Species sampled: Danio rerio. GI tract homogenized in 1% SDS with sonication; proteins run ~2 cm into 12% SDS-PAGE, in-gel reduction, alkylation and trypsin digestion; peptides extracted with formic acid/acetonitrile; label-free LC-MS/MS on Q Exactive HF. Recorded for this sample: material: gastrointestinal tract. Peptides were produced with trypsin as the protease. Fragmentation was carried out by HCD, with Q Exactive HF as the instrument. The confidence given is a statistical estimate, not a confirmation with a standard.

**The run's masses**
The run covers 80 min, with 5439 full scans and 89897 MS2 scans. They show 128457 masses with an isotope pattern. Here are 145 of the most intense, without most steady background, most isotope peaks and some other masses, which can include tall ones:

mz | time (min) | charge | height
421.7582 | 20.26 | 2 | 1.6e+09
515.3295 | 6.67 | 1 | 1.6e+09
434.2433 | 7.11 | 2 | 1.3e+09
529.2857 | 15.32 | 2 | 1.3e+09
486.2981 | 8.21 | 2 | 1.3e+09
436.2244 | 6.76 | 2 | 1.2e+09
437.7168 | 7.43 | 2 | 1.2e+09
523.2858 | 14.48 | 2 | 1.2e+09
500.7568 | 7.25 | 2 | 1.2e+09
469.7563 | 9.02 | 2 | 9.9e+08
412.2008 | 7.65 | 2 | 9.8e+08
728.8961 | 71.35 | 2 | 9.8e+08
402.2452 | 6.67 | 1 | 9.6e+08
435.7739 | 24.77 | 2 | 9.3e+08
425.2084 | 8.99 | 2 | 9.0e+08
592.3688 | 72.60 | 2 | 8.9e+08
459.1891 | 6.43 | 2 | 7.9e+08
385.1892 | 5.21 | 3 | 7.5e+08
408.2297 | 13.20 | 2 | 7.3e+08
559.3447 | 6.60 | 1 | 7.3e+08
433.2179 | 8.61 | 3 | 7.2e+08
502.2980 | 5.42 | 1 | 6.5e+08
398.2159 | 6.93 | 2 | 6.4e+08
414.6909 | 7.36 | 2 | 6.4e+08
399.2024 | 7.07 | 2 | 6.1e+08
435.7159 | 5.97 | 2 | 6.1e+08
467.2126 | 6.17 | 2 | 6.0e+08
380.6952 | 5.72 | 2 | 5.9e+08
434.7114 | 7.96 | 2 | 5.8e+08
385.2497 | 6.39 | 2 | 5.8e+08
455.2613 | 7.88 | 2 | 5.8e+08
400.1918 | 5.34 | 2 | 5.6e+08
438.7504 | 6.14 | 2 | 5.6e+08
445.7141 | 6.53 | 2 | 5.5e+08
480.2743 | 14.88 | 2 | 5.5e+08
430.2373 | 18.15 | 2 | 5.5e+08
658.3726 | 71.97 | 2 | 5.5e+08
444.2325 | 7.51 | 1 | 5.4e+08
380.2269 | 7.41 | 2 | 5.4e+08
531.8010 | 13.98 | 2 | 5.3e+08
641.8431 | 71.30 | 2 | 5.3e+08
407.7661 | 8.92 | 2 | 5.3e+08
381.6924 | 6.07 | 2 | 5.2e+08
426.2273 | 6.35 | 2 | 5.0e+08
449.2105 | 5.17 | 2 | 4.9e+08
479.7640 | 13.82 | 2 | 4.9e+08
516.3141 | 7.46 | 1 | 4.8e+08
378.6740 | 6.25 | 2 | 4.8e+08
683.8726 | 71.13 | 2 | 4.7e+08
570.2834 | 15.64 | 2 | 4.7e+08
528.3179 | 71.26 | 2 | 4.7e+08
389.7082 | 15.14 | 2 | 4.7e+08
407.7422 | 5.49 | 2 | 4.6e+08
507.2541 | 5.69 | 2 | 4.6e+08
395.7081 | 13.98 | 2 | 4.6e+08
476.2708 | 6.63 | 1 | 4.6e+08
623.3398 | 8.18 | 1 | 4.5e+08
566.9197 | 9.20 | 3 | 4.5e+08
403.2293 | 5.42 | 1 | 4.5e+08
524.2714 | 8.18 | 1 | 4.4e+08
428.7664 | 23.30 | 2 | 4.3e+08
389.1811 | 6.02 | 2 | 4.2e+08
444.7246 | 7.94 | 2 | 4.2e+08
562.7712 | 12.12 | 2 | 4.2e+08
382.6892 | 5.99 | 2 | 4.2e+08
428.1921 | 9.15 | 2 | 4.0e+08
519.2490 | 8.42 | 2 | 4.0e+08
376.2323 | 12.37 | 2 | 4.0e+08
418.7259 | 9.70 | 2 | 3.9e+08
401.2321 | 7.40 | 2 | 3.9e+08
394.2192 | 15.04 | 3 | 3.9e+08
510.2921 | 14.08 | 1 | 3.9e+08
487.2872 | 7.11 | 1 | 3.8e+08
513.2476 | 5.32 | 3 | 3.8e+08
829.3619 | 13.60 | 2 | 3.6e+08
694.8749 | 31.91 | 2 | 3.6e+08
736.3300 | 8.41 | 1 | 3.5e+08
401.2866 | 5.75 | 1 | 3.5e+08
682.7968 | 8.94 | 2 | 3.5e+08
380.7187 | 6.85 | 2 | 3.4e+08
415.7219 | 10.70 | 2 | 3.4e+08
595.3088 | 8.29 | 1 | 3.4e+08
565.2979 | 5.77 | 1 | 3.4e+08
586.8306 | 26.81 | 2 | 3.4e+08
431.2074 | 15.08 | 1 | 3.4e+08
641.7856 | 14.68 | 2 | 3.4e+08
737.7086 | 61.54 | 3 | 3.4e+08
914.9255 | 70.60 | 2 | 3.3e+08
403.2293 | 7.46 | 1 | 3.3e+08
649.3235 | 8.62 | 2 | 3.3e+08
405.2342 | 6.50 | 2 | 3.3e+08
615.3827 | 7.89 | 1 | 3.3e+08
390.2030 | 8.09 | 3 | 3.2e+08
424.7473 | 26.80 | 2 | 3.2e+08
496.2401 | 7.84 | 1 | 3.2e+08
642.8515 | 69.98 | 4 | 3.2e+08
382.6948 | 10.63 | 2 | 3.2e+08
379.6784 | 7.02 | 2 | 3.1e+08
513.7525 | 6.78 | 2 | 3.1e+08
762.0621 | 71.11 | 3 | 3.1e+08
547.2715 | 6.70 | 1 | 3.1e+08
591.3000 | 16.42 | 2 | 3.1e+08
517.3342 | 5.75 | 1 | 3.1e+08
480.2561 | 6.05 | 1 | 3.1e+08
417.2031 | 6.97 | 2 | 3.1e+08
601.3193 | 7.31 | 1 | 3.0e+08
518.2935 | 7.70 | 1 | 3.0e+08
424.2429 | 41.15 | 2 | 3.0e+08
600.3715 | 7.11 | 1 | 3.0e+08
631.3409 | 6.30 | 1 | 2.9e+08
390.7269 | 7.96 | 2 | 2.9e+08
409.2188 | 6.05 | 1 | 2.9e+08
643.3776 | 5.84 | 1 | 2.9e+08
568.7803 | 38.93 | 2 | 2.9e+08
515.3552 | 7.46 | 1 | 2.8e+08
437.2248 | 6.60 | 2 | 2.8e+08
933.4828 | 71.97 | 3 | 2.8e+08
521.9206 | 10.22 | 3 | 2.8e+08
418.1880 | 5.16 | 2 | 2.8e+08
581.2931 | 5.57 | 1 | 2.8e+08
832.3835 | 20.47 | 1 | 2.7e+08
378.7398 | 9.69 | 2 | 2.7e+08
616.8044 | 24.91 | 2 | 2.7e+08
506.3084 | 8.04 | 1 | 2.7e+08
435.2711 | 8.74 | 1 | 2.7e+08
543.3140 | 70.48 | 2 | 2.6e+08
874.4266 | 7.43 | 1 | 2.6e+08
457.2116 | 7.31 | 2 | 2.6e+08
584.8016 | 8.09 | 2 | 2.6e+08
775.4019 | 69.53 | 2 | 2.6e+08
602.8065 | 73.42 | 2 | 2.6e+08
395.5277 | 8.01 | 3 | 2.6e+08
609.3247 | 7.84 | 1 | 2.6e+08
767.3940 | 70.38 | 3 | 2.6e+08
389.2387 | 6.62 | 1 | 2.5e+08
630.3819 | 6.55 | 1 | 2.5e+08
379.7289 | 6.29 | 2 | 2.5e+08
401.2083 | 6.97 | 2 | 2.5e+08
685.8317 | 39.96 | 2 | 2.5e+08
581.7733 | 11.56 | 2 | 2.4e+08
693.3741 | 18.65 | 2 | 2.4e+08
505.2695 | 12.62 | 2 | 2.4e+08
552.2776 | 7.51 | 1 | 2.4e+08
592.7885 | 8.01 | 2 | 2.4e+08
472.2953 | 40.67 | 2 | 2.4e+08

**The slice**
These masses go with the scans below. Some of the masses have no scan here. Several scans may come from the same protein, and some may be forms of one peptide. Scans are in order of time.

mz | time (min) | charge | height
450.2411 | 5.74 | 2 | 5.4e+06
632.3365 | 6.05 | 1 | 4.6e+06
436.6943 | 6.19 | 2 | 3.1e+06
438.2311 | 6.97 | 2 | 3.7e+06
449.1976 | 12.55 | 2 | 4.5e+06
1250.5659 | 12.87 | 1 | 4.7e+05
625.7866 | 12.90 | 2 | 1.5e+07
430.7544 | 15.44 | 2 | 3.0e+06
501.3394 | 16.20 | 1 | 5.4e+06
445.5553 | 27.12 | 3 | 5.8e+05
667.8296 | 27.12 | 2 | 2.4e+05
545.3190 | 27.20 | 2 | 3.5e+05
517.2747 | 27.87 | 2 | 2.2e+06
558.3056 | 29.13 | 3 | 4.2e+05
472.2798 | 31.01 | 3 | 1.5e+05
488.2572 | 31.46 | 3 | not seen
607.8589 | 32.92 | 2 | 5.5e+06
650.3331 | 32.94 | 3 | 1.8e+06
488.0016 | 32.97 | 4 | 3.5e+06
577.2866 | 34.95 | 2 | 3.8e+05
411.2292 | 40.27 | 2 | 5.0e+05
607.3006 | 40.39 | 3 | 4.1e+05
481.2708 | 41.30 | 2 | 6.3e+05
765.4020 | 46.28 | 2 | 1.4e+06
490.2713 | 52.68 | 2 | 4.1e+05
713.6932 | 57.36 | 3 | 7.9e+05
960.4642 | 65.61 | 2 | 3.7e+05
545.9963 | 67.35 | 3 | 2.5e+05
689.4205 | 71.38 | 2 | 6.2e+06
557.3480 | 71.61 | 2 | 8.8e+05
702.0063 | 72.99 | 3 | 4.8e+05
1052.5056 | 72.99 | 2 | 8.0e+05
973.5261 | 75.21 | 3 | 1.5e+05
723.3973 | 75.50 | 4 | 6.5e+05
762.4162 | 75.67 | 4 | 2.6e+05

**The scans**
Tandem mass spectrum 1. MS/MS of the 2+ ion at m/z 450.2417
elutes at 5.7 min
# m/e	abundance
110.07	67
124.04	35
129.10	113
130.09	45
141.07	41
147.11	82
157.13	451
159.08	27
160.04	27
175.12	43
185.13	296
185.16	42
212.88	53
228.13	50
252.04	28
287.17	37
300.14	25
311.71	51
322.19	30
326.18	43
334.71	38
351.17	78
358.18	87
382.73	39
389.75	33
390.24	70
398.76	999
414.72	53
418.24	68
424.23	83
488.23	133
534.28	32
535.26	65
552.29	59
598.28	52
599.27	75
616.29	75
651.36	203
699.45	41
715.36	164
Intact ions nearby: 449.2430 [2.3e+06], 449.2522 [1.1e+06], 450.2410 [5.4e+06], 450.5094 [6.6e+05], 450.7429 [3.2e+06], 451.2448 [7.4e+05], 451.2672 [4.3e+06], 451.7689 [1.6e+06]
Best hit: ALVQHGM[+15.9949]K
Reliability: 99%
Assignments: 110.07 imm. H, 129.10 y1-H2O, 130.09 y1-NH3, 147.11 y1, 157.13 a2, 185.13 b2, 228.13 internal-VQ, 287.17 y3-CH4SO, 300.14 y5-NH3++, 326.18 y6-CH4SO++, 351.17 y3, 358.18 y6++, 382.73 y7-CH4SO++, 414.72 y7++, 418.24 precursor-CH4SO++, 424.23 y4-CH4SO, 488.23 y4, 552.29 y5-CH4SO, 599.27 y5-NH3, 616.29 y5, 651.36 y6-CH4SO, 715.36 y6

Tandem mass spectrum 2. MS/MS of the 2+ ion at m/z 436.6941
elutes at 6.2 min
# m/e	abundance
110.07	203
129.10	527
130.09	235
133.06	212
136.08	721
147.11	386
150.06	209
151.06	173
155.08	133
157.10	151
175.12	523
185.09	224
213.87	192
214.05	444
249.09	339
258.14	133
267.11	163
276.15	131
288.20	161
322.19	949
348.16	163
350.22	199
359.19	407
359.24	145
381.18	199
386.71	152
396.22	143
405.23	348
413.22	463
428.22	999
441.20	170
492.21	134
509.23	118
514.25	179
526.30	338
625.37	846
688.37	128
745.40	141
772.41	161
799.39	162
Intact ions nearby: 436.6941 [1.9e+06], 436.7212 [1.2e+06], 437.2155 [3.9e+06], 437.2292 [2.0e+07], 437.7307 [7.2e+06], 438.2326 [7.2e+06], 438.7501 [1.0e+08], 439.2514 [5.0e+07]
Best hit: EAYQSM[+15.9949]K
Reliability: 95%
Assignments: 129.10 y1-H2O, 130.09 y1-NH3, 136.08 imm. Y, 147.11 y1, 381.18 y3, 492.21 b4, 509.23 y4

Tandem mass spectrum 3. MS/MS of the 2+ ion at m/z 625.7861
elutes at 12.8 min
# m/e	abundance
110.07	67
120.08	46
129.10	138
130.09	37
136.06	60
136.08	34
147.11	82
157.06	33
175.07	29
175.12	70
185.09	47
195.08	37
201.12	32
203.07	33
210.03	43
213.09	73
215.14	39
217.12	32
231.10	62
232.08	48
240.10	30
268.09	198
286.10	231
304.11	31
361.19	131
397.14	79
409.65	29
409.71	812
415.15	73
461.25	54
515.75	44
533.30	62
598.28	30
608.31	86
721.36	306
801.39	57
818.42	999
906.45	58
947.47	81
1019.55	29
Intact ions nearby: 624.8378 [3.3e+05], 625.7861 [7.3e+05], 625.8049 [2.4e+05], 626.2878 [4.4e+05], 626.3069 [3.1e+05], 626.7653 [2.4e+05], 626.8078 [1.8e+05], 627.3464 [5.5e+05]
Best hit: DSTEPPYSQAR
Reliability: 99%
Assignments: 136.08 imm. Y, 175.07 a2, 175.12 y1, 203.07 b2, 213.09 internal-TE-H2O, 231.10 internal-TE, 286.10 b3-H2O, 304.11 b3, 361.19 y6++, 409.71 y7++, 415.15 b4-H2O, 461.25 y4, 515.75 y9-H2O++, 721.36 y6, 801.39 y7-NH3, 818.42 y7, 947.47 y8

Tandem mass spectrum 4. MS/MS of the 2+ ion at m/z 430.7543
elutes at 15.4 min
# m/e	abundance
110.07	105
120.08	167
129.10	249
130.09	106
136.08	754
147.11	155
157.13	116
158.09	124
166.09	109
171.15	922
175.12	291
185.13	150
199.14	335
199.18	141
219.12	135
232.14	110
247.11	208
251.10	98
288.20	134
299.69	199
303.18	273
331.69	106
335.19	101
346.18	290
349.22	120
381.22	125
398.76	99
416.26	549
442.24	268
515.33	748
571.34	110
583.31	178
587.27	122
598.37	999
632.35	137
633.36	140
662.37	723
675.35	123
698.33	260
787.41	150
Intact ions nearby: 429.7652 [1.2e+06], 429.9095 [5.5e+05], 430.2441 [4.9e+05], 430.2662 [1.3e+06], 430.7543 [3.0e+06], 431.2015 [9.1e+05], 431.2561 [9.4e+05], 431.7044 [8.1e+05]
Best hit: VVM[+15.9949]VLAGR
Reliability: 99%
Assignments: 157.13 internal-LA-CO, 158.09 y1-NH3, 171.15 a2, 175.12 y1, 185.13 internal-LA, 199.14 b2, 219.12 internal-VM[+15.9949]-CO, 232.14 y2, 247.11 internal-VM[+15.9949], 299.69 y6-CH4SO++, 303.18 y3, 331.69 y6++, 346.18 b3, 349.22 y7-CH4SO++, 381.22 y7++, 398.76 precursor-CH4SO++, 416.26 y4, 515.33 y5, 598.37 y6-CH4SO, 662.37 y6

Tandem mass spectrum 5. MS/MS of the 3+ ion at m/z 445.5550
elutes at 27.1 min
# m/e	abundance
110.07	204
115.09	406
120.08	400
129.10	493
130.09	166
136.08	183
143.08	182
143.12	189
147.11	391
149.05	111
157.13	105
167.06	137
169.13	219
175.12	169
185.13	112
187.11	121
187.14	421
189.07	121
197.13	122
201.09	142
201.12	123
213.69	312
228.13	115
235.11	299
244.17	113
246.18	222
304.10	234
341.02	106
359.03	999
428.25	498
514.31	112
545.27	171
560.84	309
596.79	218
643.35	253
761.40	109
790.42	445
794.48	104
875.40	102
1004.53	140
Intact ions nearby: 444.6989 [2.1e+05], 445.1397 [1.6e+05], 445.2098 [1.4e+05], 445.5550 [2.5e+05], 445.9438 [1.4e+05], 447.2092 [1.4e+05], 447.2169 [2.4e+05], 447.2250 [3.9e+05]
Best hit: AAGMDVFENRPK
Reliability: 99%
Assignments: 115.09 a2, 120.08 imm. F, 129.10 y1-H2O, 130.09 y1-NH3, 143.08 b2, 147.11 y1, 244.17 y2, 304.10 internal-GMD, 514.31 y4, 596.79 y10++, 643.35 y5, 790.42 y6

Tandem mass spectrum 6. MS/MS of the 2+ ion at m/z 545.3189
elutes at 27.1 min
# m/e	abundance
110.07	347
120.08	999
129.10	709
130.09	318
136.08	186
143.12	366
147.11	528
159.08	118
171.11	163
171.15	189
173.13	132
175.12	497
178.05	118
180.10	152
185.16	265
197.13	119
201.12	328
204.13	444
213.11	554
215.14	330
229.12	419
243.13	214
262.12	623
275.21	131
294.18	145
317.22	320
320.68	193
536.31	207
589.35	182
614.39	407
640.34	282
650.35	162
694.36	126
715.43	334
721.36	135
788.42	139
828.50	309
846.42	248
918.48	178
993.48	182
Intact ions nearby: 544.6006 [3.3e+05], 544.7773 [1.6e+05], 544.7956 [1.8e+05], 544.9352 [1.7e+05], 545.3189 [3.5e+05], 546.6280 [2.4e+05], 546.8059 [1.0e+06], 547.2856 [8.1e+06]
Best hit: FNITPEIKK
Reliability: 85%
Assignments: 120.08 imm. F, 129.10 y1-H2O, 130.09 y1-NH3, 147.11 y1, 262.12 b2, 275.21 y2, 536.31 precursor-H2O++, 614.39 y5, 715.43 y6

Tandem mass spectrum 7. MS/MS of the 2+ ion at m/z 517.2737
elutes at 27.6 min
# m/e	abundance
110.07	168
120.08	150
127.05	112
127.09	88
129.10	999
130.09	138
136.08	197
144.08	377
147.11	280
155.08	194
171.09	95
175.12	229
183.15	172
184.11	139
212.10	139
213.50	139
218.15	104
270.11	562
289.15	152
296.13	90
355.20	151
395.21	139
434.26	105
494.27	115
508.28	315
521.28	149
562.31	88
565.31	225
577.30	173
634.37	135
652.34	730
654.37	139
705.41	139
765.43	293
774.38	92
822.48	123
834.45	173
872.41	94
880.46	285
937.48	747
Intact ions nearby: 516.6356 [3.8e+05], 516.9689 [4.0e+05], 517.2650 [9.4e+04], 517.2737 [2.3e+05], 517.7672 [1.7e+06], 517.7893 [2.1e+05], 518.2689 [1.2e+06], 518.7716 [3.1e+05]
Best hit: QAEALAQFR
Reliability: 90%
Assignments: 120.08 imm. F, 175.12 y1, 508.28 precursor-H2O++, 521.28 y4, 634.37 y5, 705.41 y6, 834.45 y7

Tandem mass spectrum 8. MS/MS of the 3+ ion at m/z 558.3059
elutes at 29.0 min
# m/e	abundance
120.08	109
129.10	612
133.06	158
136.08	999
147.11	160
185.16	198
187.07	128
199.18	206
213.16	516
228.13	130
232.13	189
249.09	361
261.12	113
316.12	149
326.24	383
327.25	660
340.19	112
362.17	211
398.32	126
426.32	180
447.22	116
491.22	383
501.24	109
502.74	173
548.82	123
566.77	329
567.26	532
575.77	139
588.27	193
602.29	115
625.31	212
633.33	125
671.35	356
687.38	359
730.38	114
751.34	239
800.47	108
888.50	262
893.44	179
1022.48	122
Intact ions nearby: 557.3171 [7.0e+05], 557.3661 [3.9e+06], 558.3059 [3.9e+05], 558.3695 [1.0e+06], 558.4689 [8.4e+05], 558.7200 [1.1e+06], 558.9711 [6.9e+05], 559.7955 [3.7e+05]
Best hit: KLLEDFQKPGGVGER
Reliability: 60%
Assignments: 120.08 imm. F, 671.35 y7

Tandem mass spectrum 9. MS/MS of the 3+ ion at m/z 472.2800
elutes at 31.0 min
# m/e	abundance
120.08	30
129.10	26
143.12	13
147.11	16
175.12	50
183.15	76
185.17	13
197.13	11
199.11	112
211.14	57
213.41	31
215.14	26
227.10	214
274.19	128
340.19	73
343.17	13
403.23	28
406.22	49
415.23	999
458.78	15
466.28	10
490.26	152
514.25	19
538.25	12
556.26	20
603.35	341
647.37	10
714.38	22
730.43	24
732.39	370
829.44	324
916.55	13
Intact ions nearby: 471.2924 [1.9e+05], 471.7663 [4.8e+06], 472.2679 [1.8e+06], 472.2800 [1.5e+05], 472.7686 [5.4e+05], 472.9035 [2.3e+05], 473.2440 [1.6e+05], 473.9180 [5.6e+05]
Best hit: QTVAVGVIK[+57.0215]SVEK
Reliability: 20%
Next best: QTVAVGVIKSVE[+57.0215]K, probability 15%
Assignments (first sequence): 129.10 y1-H2O, 147.11 y1, 458.78 y8++, 466.28 precursor-H2O+++, 647.37 y5, 916.55 y8

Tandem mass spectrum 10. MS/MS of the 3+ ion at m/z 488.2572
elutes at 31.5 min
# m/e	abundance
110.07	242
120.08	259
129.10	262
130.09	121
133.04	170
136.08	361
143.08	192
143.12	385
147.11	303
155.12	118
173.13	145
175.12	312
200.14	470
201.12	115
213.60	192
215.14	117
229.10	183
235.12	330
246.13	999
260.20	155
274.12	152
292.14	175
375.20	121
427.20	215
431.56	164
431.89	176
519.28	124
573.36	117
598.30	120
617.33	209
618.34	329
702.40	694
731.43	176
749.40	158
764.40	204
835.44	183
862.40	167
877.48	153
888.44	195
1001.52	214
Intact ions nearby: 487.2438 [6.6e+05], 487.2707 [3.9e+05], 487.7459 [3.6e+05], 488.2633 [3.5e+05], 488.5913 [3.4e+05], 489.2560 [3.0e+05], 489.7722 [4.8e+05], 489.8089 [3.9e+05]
Best hit: not identified

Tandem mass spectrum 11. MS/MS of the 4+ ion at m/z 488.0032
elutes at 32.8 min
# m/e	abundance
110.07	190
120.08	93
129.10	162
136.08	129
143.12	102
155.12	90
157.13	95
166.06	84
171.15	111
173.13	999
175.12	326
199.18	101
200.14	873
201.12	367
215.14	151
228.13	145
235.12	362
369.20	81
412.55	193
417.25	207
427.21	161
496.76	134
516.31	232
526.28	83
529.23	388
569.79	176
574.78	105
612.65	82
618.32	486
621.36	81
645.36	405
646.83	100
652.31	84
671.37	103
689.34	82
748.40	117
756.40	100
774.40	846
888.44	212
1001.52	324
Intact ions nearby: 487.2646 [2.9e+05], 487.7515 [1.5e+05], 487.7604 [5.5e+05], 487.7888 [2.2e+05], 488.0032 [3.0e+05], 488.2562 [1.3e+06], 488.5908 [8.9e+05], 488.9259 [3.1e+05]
Best hit: KVDDGHIININSIC[+57.0215]GHR as its M+1 isotope
Reliability: 90%
Assignments: 110.07 imm. H, 175.12 y1, 369.20 y3, 496.76 b9++, 529.23 y4, 652.31 b6

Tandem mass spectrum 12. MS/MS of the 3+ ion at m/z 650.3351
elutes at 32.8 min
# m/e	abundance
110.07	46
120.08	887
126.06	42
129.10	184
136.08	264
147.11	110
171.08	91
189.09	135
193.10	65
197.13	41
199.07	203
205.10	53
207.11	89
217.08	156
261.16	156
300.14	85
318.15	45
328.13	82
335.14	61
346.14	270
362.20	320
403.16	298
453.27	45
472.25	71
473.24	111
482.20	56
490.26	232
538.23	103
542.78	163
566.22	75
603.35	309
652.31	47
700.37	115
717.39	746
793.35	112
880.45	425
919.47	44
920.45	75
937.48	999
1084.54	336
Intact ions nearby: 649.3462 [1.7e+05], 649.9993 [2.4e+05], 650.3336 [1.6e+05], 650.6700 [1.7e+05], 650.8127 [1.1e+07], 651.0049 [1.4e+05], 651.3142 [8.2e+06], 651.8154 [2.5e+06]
Best hit: no reliable match

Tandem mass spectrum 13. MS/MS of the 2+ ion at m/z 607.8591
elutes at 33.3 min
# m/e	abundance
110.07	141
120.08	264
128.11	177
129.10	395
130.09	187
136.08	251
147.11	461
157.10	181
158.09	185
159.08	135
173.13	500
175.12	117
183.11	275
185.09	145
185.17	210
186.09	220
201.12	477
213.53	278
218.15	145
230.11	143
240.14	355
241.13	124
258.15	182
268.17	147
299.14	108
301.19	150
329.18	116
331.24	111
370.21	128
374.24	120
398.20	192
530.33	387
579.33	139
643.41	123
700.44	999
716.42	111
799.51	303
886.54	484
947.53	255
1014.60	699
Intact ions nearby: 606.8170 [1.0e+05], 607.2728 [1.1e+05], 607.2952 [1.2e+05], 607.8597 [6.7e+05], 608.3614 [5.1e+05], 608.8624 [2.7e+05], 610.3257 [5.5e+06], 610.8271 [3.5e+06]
Best hit: VTGASVGIGAAIAK
Reliability: 99%
Assignments: 129.10 y1-H2O, 130.09 y1-NH3, 147.11 y1, 157.10 internal-VG, 159.08 internal-TG, 173.13 a2, 183.11 b2-H2O, 201.12 b2, 218.15 y2, 230.11 internal-TGA, 240.14 b3-H2O, 258.15 b3, 301.19 a4, 329.18 b4, 331.24 y3, 398.20 b5-H2O, 530.33 y6, 643.41 y7, 700.44 y8, 799.51 y9, 886.54 y10, 1014.60 y12

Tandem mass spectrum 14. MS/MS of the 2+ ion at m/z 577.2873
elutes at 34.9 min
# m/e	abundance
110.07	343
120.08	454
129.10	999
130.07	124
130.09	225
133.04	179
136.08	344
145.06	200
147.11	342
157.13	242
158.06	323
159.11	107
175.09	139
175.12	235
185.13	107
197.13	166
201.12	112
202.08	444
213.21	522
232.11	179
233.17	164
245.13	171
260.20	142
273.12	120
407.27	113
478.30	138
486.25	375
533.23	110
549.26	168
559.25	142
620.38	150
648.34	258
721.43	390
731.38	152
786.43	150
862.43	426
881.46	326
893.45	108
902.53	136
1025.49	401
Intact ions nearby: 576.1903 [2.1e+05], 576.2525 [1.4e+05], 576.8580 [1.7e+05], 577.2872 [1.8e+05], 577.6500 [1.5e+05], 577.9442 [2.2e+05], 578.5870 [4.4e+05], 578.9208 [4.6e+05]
Best hit: SGGAC[+57.0215]TAAAFLK
Reliability: 99%
Assignments: 120.08 imm. F, 129.10 y1-H2O, 130.09 y1-NH3, 133.04 imm. C(cam), 145.06 b2, 147.11 y1, 202.08 b3, 245.13 a4, 260.20 y2, 273.12 b4, 407.27 y3, 478.30 y4, 620.38 y6, 721.43 y7, 881.46 y8

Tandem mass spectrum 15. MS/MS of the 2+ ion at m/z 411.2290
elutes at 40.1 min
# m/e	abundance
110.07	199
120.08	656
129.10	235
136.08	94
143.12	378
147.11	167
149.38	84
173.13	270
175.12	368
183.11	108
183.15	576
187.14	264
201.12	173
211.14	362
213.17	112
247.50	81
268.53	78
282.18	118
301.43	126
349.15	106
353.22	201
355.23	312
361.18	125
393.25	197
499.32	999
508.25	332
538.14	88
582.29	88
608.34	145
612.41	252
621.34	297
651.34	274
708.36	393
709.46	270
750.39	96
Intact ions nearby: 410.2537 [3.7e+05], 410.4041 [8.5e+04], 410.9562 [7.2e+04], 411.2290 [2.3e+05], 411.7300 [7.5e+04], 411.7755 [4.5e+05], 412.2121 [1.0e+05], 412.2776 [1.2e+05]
Best hit: LSLFADR
Reliability: 95%
Assignments: 120.08 imm. F, 173.13 a2, 175.12 y1, 183.11 b2-H2O, 201.12 b2, 361.18 y3, 508.25 y4, 621.34 y5, 708.36 y6

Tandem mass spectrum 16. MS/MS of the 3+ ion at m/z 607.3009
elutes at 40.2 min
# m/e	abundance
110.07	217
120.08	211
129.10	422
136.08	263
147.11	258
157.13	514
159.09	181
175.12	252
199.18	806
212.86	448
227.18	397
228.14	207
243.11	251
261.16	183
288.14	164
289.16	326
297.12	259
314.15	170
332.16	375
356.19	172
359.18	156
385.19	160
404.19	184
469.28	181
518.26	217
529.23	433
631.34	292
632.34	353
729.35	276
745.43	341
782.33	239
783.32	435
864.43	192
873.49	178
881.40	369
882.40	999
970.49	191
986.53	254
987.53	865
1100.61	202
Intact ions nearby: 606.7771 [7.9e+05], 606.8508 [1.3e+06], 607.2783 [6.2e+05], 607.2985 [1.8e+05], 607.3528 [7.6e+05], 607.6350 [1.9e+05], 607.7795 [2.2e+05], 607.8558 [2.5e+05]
Best hit: VDDGHIININSIC[+57.0215]GHR
Reliability: 90%
Assignments: 110.07 imm. H, 175.12 y1, 529.23 y4, 729.35 y6, 864.43 b8

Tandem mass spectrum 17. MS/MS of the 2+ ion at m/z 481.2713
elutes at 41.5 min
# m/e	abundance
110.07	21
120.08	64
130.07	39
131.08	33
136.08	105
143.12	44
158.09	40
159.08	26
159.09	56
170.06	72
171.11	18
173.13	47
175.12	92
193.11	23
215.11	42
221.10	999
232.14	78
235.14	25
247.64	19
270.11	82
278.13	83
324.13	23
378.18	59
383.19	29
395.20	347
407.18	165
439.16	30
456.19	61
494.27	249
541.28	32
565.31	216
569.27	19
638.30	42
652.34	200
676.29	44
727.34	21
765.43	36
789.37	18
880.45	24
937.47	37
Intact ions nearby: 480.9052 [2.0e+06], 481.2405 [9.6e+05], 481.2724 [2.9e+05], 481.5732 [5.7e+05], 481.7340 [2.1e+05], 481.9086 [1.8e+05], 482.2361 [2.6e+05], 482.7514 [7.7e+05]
Best hit: FNITPEIK
Reliability: 60%
Assignments: 120.08 imm. F

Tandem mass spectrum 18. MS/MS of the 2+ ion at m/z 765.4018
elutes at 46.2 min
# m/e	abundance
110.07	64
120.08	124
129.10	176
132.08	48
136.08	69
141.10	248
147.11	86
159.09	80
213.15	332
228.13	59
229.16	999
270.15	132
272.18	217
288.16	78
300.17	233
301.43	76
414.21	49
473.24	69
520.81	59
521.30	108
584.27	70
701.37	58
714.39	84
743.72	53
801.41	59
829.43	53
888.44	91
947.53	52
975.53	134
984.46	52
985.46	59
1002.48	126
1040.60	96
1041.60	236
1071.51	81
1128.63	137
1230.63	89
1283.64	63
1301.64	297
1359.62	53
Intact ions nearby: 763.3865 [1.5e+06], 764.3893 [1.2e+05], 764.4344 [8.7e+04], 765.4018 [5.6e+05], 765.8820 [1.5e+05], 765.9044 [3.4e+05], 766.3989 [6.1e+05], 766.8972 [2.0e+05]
Best hit: IWNSSLQTNKEPI
Reliability: 85%
Assignments: 159.09 imm. W, 229.16 y2, 270.15 internal-SSL-H2O, 272.18 a2, 288.16 internal-SSL, 300.17 b2, 414.21 b3, 473.24 internal-TNKE, 829.43 b7, 1230.63 y11, 1283.64 b11-H2O, 1301.64 b11

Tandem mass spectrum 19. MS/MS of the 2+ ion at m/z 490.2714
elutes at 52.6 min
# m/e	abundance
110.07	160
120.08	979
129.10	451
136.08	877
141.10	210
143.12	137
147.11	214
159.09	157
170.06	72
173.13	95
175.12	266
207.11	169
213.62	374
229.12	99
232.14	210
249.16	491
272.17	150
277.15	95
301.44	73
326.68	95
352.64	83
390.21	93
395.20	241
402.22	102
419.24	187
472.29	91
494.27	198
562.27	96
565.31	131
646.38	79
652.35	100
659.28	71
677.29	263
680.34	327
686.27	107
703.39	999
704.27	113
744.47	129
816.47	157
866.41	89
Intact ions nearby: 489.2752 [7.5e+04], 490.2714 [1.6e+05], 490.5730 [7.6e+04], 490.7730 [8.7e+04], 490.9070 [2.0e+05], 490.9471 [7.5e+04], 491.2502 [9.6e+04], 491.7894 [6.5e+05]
Best hit: YLGNLPFR
Reliability: 98%
Assignments: 120.08 imm. F, 136.08 imm. Y, 175.12 y1, 249.16 a2, 277.15 b2, 402.22 y3-NH3, 419.24 y3, 703.39 y6, 816.47 y7

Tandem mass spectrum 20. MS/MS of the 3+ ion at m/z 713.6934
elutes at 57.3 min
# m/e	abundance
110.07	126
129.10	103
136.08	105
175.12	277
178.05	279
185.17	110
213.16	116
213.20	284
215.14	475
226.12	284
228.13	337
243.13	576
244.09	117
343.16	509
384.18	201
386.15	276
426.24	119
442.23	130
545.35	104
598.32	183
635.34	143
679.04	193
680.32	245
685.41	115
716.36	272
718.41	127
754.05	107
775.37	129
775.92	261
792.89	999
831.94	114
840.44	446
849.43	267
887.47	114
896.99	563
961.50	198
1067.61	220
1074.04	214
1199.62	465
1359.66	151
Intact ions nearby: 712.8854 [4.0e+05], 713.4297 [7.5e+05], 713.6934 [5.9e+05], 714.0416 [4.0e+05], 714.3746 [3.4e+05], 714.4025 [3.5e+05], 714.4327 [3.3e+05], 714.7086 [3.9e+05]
Best hit: VQDVLPQC[+57.0215]PSQSDHFLLR
Reliability: 99%
Assignments: 110.07 imm. H, 175.12 y1, 228.13 b2, 343.16 b3, 386.15 internal-PQC[+57.0215], 442.23 b4, 635.34 b6-NH3, 680.32 y11++, 685.41 y5, 792.89 y13++, 849.43 y14++, 887.47 y7, 1199.62 y10, 1359.66 y11

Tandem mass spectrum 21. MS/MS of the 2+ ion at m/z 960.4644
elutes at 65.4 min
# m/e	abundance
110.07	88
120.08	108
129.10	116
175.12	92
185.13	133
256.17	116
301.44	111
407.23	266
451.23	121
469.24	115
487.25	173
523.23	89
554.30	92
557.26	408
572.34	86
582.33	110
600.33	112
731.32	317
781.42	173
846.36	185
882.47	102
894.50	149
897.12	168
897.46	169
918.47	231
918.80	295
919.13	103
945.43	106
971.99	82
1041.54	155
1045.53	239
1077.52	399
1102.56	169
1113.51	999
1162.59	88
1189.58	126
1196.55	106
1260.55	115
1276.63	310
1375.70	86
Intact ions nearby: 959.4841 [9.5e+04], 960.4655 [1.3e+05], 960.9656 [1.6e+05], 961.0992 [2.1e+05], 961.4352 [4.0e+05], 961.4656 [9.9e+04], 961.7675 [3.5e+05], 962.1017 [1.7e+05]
Best hit: LAAEC[+57.0215]VSSGYSGALFPYK
Reliability: 99%
Assignments: 120.08 imm. F, 129.10 y1-H2O, 185.13 b2, 256.17 b3, 407.23 y3, 554.30 y4, 882.47 y8, 1045.53 y9, 1102.56 y10, 1189.58 y11, 1276.63 y12, 1375.70 y13

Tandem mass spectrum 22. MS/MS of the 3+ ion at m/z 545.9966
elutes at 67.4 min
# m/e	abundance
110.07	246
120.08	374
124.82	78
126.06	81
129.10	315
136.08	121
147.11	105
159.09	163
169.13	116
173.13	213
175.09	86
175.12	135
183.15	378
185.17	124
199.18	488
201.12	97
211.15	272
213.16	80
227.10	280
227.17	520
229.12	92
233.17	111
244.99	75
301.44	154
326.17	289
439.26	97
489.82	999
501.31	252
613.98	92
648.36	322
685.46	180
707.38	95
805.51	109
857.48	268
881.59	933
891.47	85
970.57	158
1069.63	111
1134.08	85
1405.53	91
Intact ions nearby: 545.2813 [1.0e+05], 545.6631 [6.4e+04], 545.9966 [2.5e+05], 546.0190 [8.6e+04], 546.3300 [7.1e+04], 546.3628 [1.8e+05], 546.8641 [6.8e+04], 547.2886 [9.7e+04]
Best hit: ILIPEVLGAEVPKEK as its M+1 isotope
Reliability: 99%
Assignments: 129.10 y1-H2O, 147.11 y1, 199.18 a2, 227.17 b2, 326.17 internal-PEV, 439.26 internal-IPEV, 501.31 y4, 648.36 y12++, 857.48 y8, 970.57 y9, 1069.63 y10

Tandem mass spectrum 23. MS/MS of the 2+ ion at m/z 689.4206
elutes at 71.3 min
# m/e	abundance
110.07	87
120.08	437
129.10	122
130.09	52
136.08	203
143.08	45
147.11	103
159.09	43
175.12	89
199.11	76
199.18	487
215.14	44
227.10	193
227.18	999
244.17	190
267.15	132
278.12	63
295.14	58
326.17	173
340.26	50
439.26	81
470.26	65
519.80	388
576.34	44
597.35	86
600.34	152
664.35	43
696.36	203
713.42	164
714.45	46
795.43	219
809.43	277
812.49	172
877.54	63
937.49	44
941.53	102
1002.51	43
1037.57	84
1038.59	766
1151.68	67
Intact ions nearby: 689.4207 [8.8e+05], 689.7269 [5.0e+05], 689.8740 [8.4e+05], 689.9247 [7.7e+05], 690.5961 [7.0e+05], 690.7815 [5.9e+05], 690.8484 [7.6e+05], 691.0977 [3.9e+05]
Best hit: ILIPEVLGAEVPK
Reliability: 99%
Assignments: 129.10 y1-H2O, 130.09 y1-NH3, 147.11 y1, 199.11 internal-PE-CO, 199.18 a2, 227.10 internal-PE, 227.18 b2, 244.17 y2, 326.17 internal-PEV, 340.26 b3, 439.26 internal-IPEV, 519.80 y10++, 576.34 y11++, 600.34 y6, 713.42 y7, 812.49 y8, 941.53 y9, 1038.59 y10, 1151.68 y11

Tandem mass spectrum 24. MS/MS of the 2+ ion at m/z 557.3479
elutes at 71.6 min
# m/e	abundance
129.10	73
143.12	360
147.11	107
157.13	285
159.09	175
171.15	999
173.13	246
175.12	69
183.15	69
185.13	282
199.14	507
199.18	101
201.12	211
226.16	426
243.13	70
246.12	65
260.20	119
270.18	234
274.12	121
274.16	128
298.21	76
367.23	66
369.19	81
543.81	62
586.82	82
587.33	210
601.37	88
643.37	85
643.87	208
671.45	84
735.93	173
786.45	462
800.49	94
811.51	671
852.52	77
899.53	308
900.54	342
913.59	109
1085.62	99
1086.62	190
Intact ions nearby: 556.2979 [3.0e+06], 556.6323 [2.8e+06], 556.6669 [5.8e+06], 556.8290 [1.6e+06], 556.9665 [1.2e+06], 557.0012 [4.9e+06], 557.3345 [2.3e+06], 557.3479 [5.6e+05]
Best hit: LSLAVDALLAK
Reliability: 45%
Next best: SIIARLRER, probability 5%
Assignments (first sequence): 129.10 y1-H2O, 147.11 y1, 173.13 a2, 201.12 b2, 367.23 b4-H2O, 800.49 y8

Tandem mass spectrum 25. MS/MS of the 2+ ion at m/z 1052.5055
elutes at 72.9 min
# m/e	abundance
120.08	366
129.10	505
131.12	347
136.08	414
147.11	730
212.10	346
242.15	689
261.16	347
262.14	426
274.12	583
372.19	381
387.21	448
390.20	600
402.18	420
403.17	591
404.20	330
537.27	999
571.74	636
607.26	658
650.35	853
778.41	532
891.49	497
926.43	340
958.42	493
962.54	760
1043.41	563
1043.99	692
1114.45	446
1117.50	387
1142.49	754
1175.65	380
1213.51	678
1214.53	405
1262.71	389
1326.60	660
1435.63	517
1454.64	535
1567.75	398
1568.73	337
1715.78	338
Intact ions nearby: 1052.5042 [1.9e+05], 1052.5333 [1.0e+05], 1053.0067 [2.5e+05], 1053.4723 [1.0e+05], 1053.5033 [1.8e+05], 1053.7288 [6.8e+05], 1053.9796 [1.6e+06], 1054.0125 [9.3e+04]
Best hit: M[+15.9949]ENAE[-18.0106]ENLNVALQLFQDK
Reliability: 30%
Next best: M[+15.9949]ENAEE[-18.0106]NLNVALQLFQDK, probability 30%; M[+15.9949]E[-18.0106]NAEENLNVALQLFQDK, probability 30%
Assignments (first sequence): 120.08 imm. F, 129.10 y1-H2O, 147.11 y1, 242.15 internal-LQ, 262.14 y2, 372.19 y3-H2O, 390.20 y3, 537.27 y4, 650.35 y5, 778.41 y6, 891.49 y7, 962.54 y8, 1043.41 b9, 1043.99 precursor-NH3++, 1142.49 b10, 1175.65 y10, 1213.51 b11, 1326.60 b12, 1454.64 b13, 1567.75 b14

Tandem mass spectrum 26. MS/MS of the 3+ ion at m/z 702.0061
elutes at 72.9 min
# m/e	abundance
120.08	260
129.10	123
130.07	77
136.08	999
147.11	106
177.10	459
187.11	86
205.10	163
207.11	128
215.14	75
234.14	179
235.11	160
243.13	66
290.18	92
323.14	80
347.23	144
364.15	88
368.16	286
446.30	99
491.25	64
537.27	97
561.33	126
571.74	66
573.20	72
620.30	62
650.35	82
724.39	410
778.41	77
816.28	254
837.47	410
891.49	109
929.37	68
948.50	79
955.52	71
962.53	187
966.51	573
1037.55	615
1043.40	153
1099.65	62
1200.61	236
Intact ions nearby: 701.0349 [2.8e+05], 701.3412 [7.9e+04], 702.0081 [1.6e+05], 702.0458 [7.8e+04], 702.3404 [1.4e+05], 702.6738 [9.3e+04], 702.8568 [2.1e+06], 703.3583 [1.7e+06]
Best hit: M[+15.9949]E[-18.0106]NAEENLNVALQLFQDK
Reliability: 35%
Next best: M[+15.9949]ENAE[-18.0106]ENLNVALQLFQDK, probability 35%; M[+15.9949]ENAEE[-18.0106]NLNVALQLFQDK, probability 15%
Assignments (first sequence): 120.08 imm. F, 129.10 y1-H2O, 147.11 y1, 537.27 y4, 573.20 b5, 650.35 y5, 778.41 y6, 816.28 b7, 891.49 y7, 929.37 b8, 962.53 y8, 1043.40 b9

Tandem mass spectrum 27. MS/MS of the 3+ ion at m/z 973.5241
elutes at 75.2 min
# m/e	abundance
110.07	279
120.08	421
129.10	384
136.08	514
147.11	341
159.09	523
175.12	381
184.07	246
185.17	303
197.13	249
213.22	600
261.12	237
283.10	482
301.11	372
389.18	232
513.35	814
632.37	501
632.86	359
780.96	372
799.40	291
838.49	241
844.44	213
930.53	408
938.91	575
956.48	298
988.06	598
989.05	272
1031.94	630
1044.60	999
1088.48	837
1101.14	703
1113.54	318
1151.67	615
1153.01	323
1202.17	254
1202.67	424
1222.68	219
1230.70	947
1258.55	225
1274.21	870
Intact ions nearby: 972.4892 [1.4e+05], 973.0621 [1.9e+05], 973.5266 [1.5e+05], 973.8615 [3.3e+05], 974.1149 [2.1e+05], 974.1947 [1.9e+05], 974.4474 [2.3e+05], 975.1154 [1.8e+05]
Best hit: EGNASGTTLLDALDAILPPSRPTDKPLR
Reliability: 99%
Assignments: 175.12 y1, 283.10 b3-H2O, 301.11 b3, 513.35 y4, 632.37 y11++, 780.96 y14++, 838.49 y15++, 930.53 y17++, 988.06 y18++, 1044.60 y19++, 1101.14 y20++, 1151.67 y21++, 1202.17 y22++, 1202.67 y22++ isotope, 1230.70 y23++, 1274.21 y24++

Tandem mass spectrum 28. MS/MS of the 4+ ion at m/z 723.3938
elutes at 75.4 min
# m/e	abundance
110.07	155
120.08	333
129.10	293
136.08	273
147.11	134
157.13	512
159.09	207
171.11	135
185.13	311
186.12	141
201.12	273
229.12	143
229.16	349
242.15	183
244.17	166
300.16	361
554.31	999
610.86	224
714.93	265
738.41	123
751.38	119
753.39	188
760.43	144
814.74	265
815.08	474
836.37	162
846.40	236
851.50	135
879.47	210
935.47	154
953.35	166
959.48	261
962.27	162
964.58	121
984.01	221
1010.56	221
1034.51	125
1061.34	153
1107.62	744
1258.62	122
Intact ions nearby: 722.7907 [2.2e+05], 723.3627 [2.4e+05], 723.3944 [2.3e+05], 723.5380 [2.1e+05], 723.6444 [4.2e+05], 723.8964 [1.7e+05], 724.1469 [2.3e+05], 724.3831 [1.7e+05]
Best hit: KEGNASGTTLLDALDAILPPSRPTDKPL
Reliability: 90%
Assignments: 229.16 y2, 300.16 internal-LDA, 554.31 y10++, 610.86 y11++, 760.43 y14++, 846.40 b9, 959.48 b10, 1010.56 y9, 1107.62 y10, 1258.62 b13

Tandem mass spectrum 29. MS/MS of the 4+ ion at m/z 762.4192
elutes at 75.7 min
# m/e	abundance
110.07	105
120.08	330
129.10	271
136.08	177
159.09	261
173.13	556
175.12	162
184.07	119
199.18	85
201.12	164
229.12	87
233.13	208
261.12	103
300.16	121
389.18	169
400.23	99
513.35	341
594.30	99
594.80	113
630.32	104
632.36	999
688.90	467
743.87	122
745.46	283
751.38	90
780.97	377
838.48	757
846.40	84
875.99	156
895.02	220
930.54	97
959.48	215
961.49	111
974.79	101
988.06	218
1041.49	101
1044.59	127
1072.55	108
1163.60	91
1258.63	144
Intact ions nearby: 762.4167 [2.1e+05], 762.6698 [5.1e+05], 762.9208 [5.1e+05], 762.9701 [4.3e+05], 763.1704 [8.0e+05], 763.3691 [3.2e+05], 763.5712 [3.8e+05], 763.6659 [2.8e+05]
Compared with scan 27, the neutral mass is about 128.10 Da heavier. The peaks in common include scan 27's y1, y4, y11++, y14++, y15++, y17++, y18++ and y19++.
Best hit: KEGNASGTTLLDALDAILPPSRPTDKPLR
Reliability: 90%
Assignments: 175.12 y1, 201.12 internal-LD-CO, 229.12 internal-LD, 300.16 internal-LDA, 513.35 y4, 594.30 b12++, 594.80 b12++ isotope, 632.36 y11++, 688.90 y12++, 743.87 b15++, 745.46 y13++, 780.97 y14++, 838.48 y15++, 846.40 b9, 895.02 y16++, 930.54 y17++, 959.48 b10, 988.06 y18++, 1044.59 y19++, 1072.55 b11, 1258.63 b13

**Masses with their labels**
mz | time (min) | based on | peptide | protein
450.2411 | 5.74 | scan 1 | ALVQHGM[+15.9949]K | a variant or close relative of dhrs11b.2
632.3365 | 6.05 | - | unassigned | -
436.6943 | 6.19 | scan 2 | EAYQSM[+15.9949]K | dhrs11b.2
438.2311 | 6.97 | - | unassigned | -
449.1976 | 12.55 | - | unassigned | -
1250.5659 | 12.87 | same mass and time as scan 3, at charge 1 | DSTEPPYSQAR | eef1a
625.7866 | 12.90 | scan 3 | DSTEPPYSQAR | eef1a
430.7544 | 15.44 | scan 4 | VVM[+15.9949]VLAGR | rpl27
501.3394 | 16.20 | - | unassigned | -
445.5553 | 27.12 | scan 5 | AAGMDVFENRPK | gstt1b
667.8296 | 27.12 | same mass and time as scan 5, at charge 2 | AAGMDVFENRPK | gstt1b
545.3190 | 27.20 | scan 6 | FNITPEIKK | crata
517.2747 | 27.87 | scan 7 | QAEALAQFR | sec14l8
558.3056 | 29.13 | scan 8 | KLLEDFQKPGGVGER (uncertain) | crata, if the peptide is right
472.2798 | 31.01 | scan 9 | QTVAVGVIK[+57.0215]SVEK (only a guess) | eef1a, if the peptide is right
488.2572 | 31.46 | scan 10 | unassigned | -
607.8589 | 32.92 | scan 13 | VTGASVGIGAAIAK | dhrs11b.2
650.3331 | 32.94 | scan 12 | unassigned | -
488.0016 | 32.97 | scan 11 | KVDDGHIININSIC[+57.0215]GHR as its M+1 isotope | dhrs11b.2
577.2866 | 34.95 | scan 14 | SGGAC[+57.0215]TAAAFLK | lap3
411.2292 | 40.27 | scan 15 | LSLFADR | lap3
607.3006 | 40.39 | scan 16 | VDDGHIININSIC[+57.0215]GHR | dhrs11b.2
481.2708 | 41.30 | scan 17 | FNITPEIK (uncertain) | crata, if the peptide is right
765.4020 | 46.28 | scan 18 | IWNSSLQTNKEPI | crata
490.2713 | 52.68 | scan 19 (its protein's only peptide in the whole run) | YLGNLPFR | E3 ubiquitin-protein ligase TRIM35-like isoform X1 (A0AC58IHK6) (rests on one peptide)
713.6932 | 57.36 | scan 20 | VQDVLPQC[+57.0215]PSQSDHFLLR | sec14l8
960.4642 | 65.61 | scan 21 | LAAEC[+57.0215]VSSGYSGALFPYK | dhrs11b.2
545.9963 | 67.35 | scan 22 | ILIPEVLGAEVPKEK as its M+1 isotope | gstt1b
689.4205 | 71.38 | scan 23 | ILIPEVLGAEVPK | gstt1b
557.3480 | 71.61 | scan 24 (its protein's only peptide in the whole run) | LSLAVDALLAK (only a guess) | airim, if the peptide is right (rests on one peptide)
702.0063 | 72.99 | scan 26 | M[+15.9949]E[-18.0106]NAEENLNVALQLFQDK (site uncertain) | gstt1b
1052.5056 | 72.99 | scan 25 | M[+15.9949]ENAE[-18.0106]ENLNVALQLFQDK (site uncertain) | gstt1b
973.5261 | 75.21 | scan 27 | EGNASGTTLLDALDAILPPSRPTDKPLR | eef1a
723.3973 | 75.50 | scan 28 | KEGNASGTTLLDALDAILPPSRPTDKPL | eef1a
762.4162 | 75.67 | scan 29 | KEGNASGTTLLDALDAILPPSRPTDKPLR | eef1a

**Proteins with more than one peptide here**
- Scans 1, 2, 11, 13, 16 and 21: 6 peptides of Dehydrogenase/reductase SDR family member 11 (dhrs11b.2, F1QDB3) or of its close relatives.
- Scans 3, 27, 28 and 29: 4 peptides of Elongation factor 1-alpha (eef1a, Q92005). These scans cover residues 156-166 and 219-247 of its 462 residues. Scan 9 may belong here too.
- Scans 5, 22, 23, 25 and 26: 4 peptides of glutathione transferase (gstt1b, Q6PH41). These scans cover residues 118-150 and 179-190 of its 242 residues.
- Scans 6 and 18: 2 peptides of Carnitine O-acetyltransferase (crata, Q642H6). These scans cover residues 241-253 and 388-396 of its 631 residues. Scans 8 and 17 may belong here too.
- Scans 7 and 20: 2 peptides of SEC14-like lipid-binding 8 (sec14l8, A2BIR0). These scans cover residues 12-20 and 23-40 of its 395 residues.
- Scans 14 and 15: 2 peptides of Cytosol aminopeptidase (lap3, A2BIC6). These scans cover residues 221-227 and 457-468 of its 517 residues.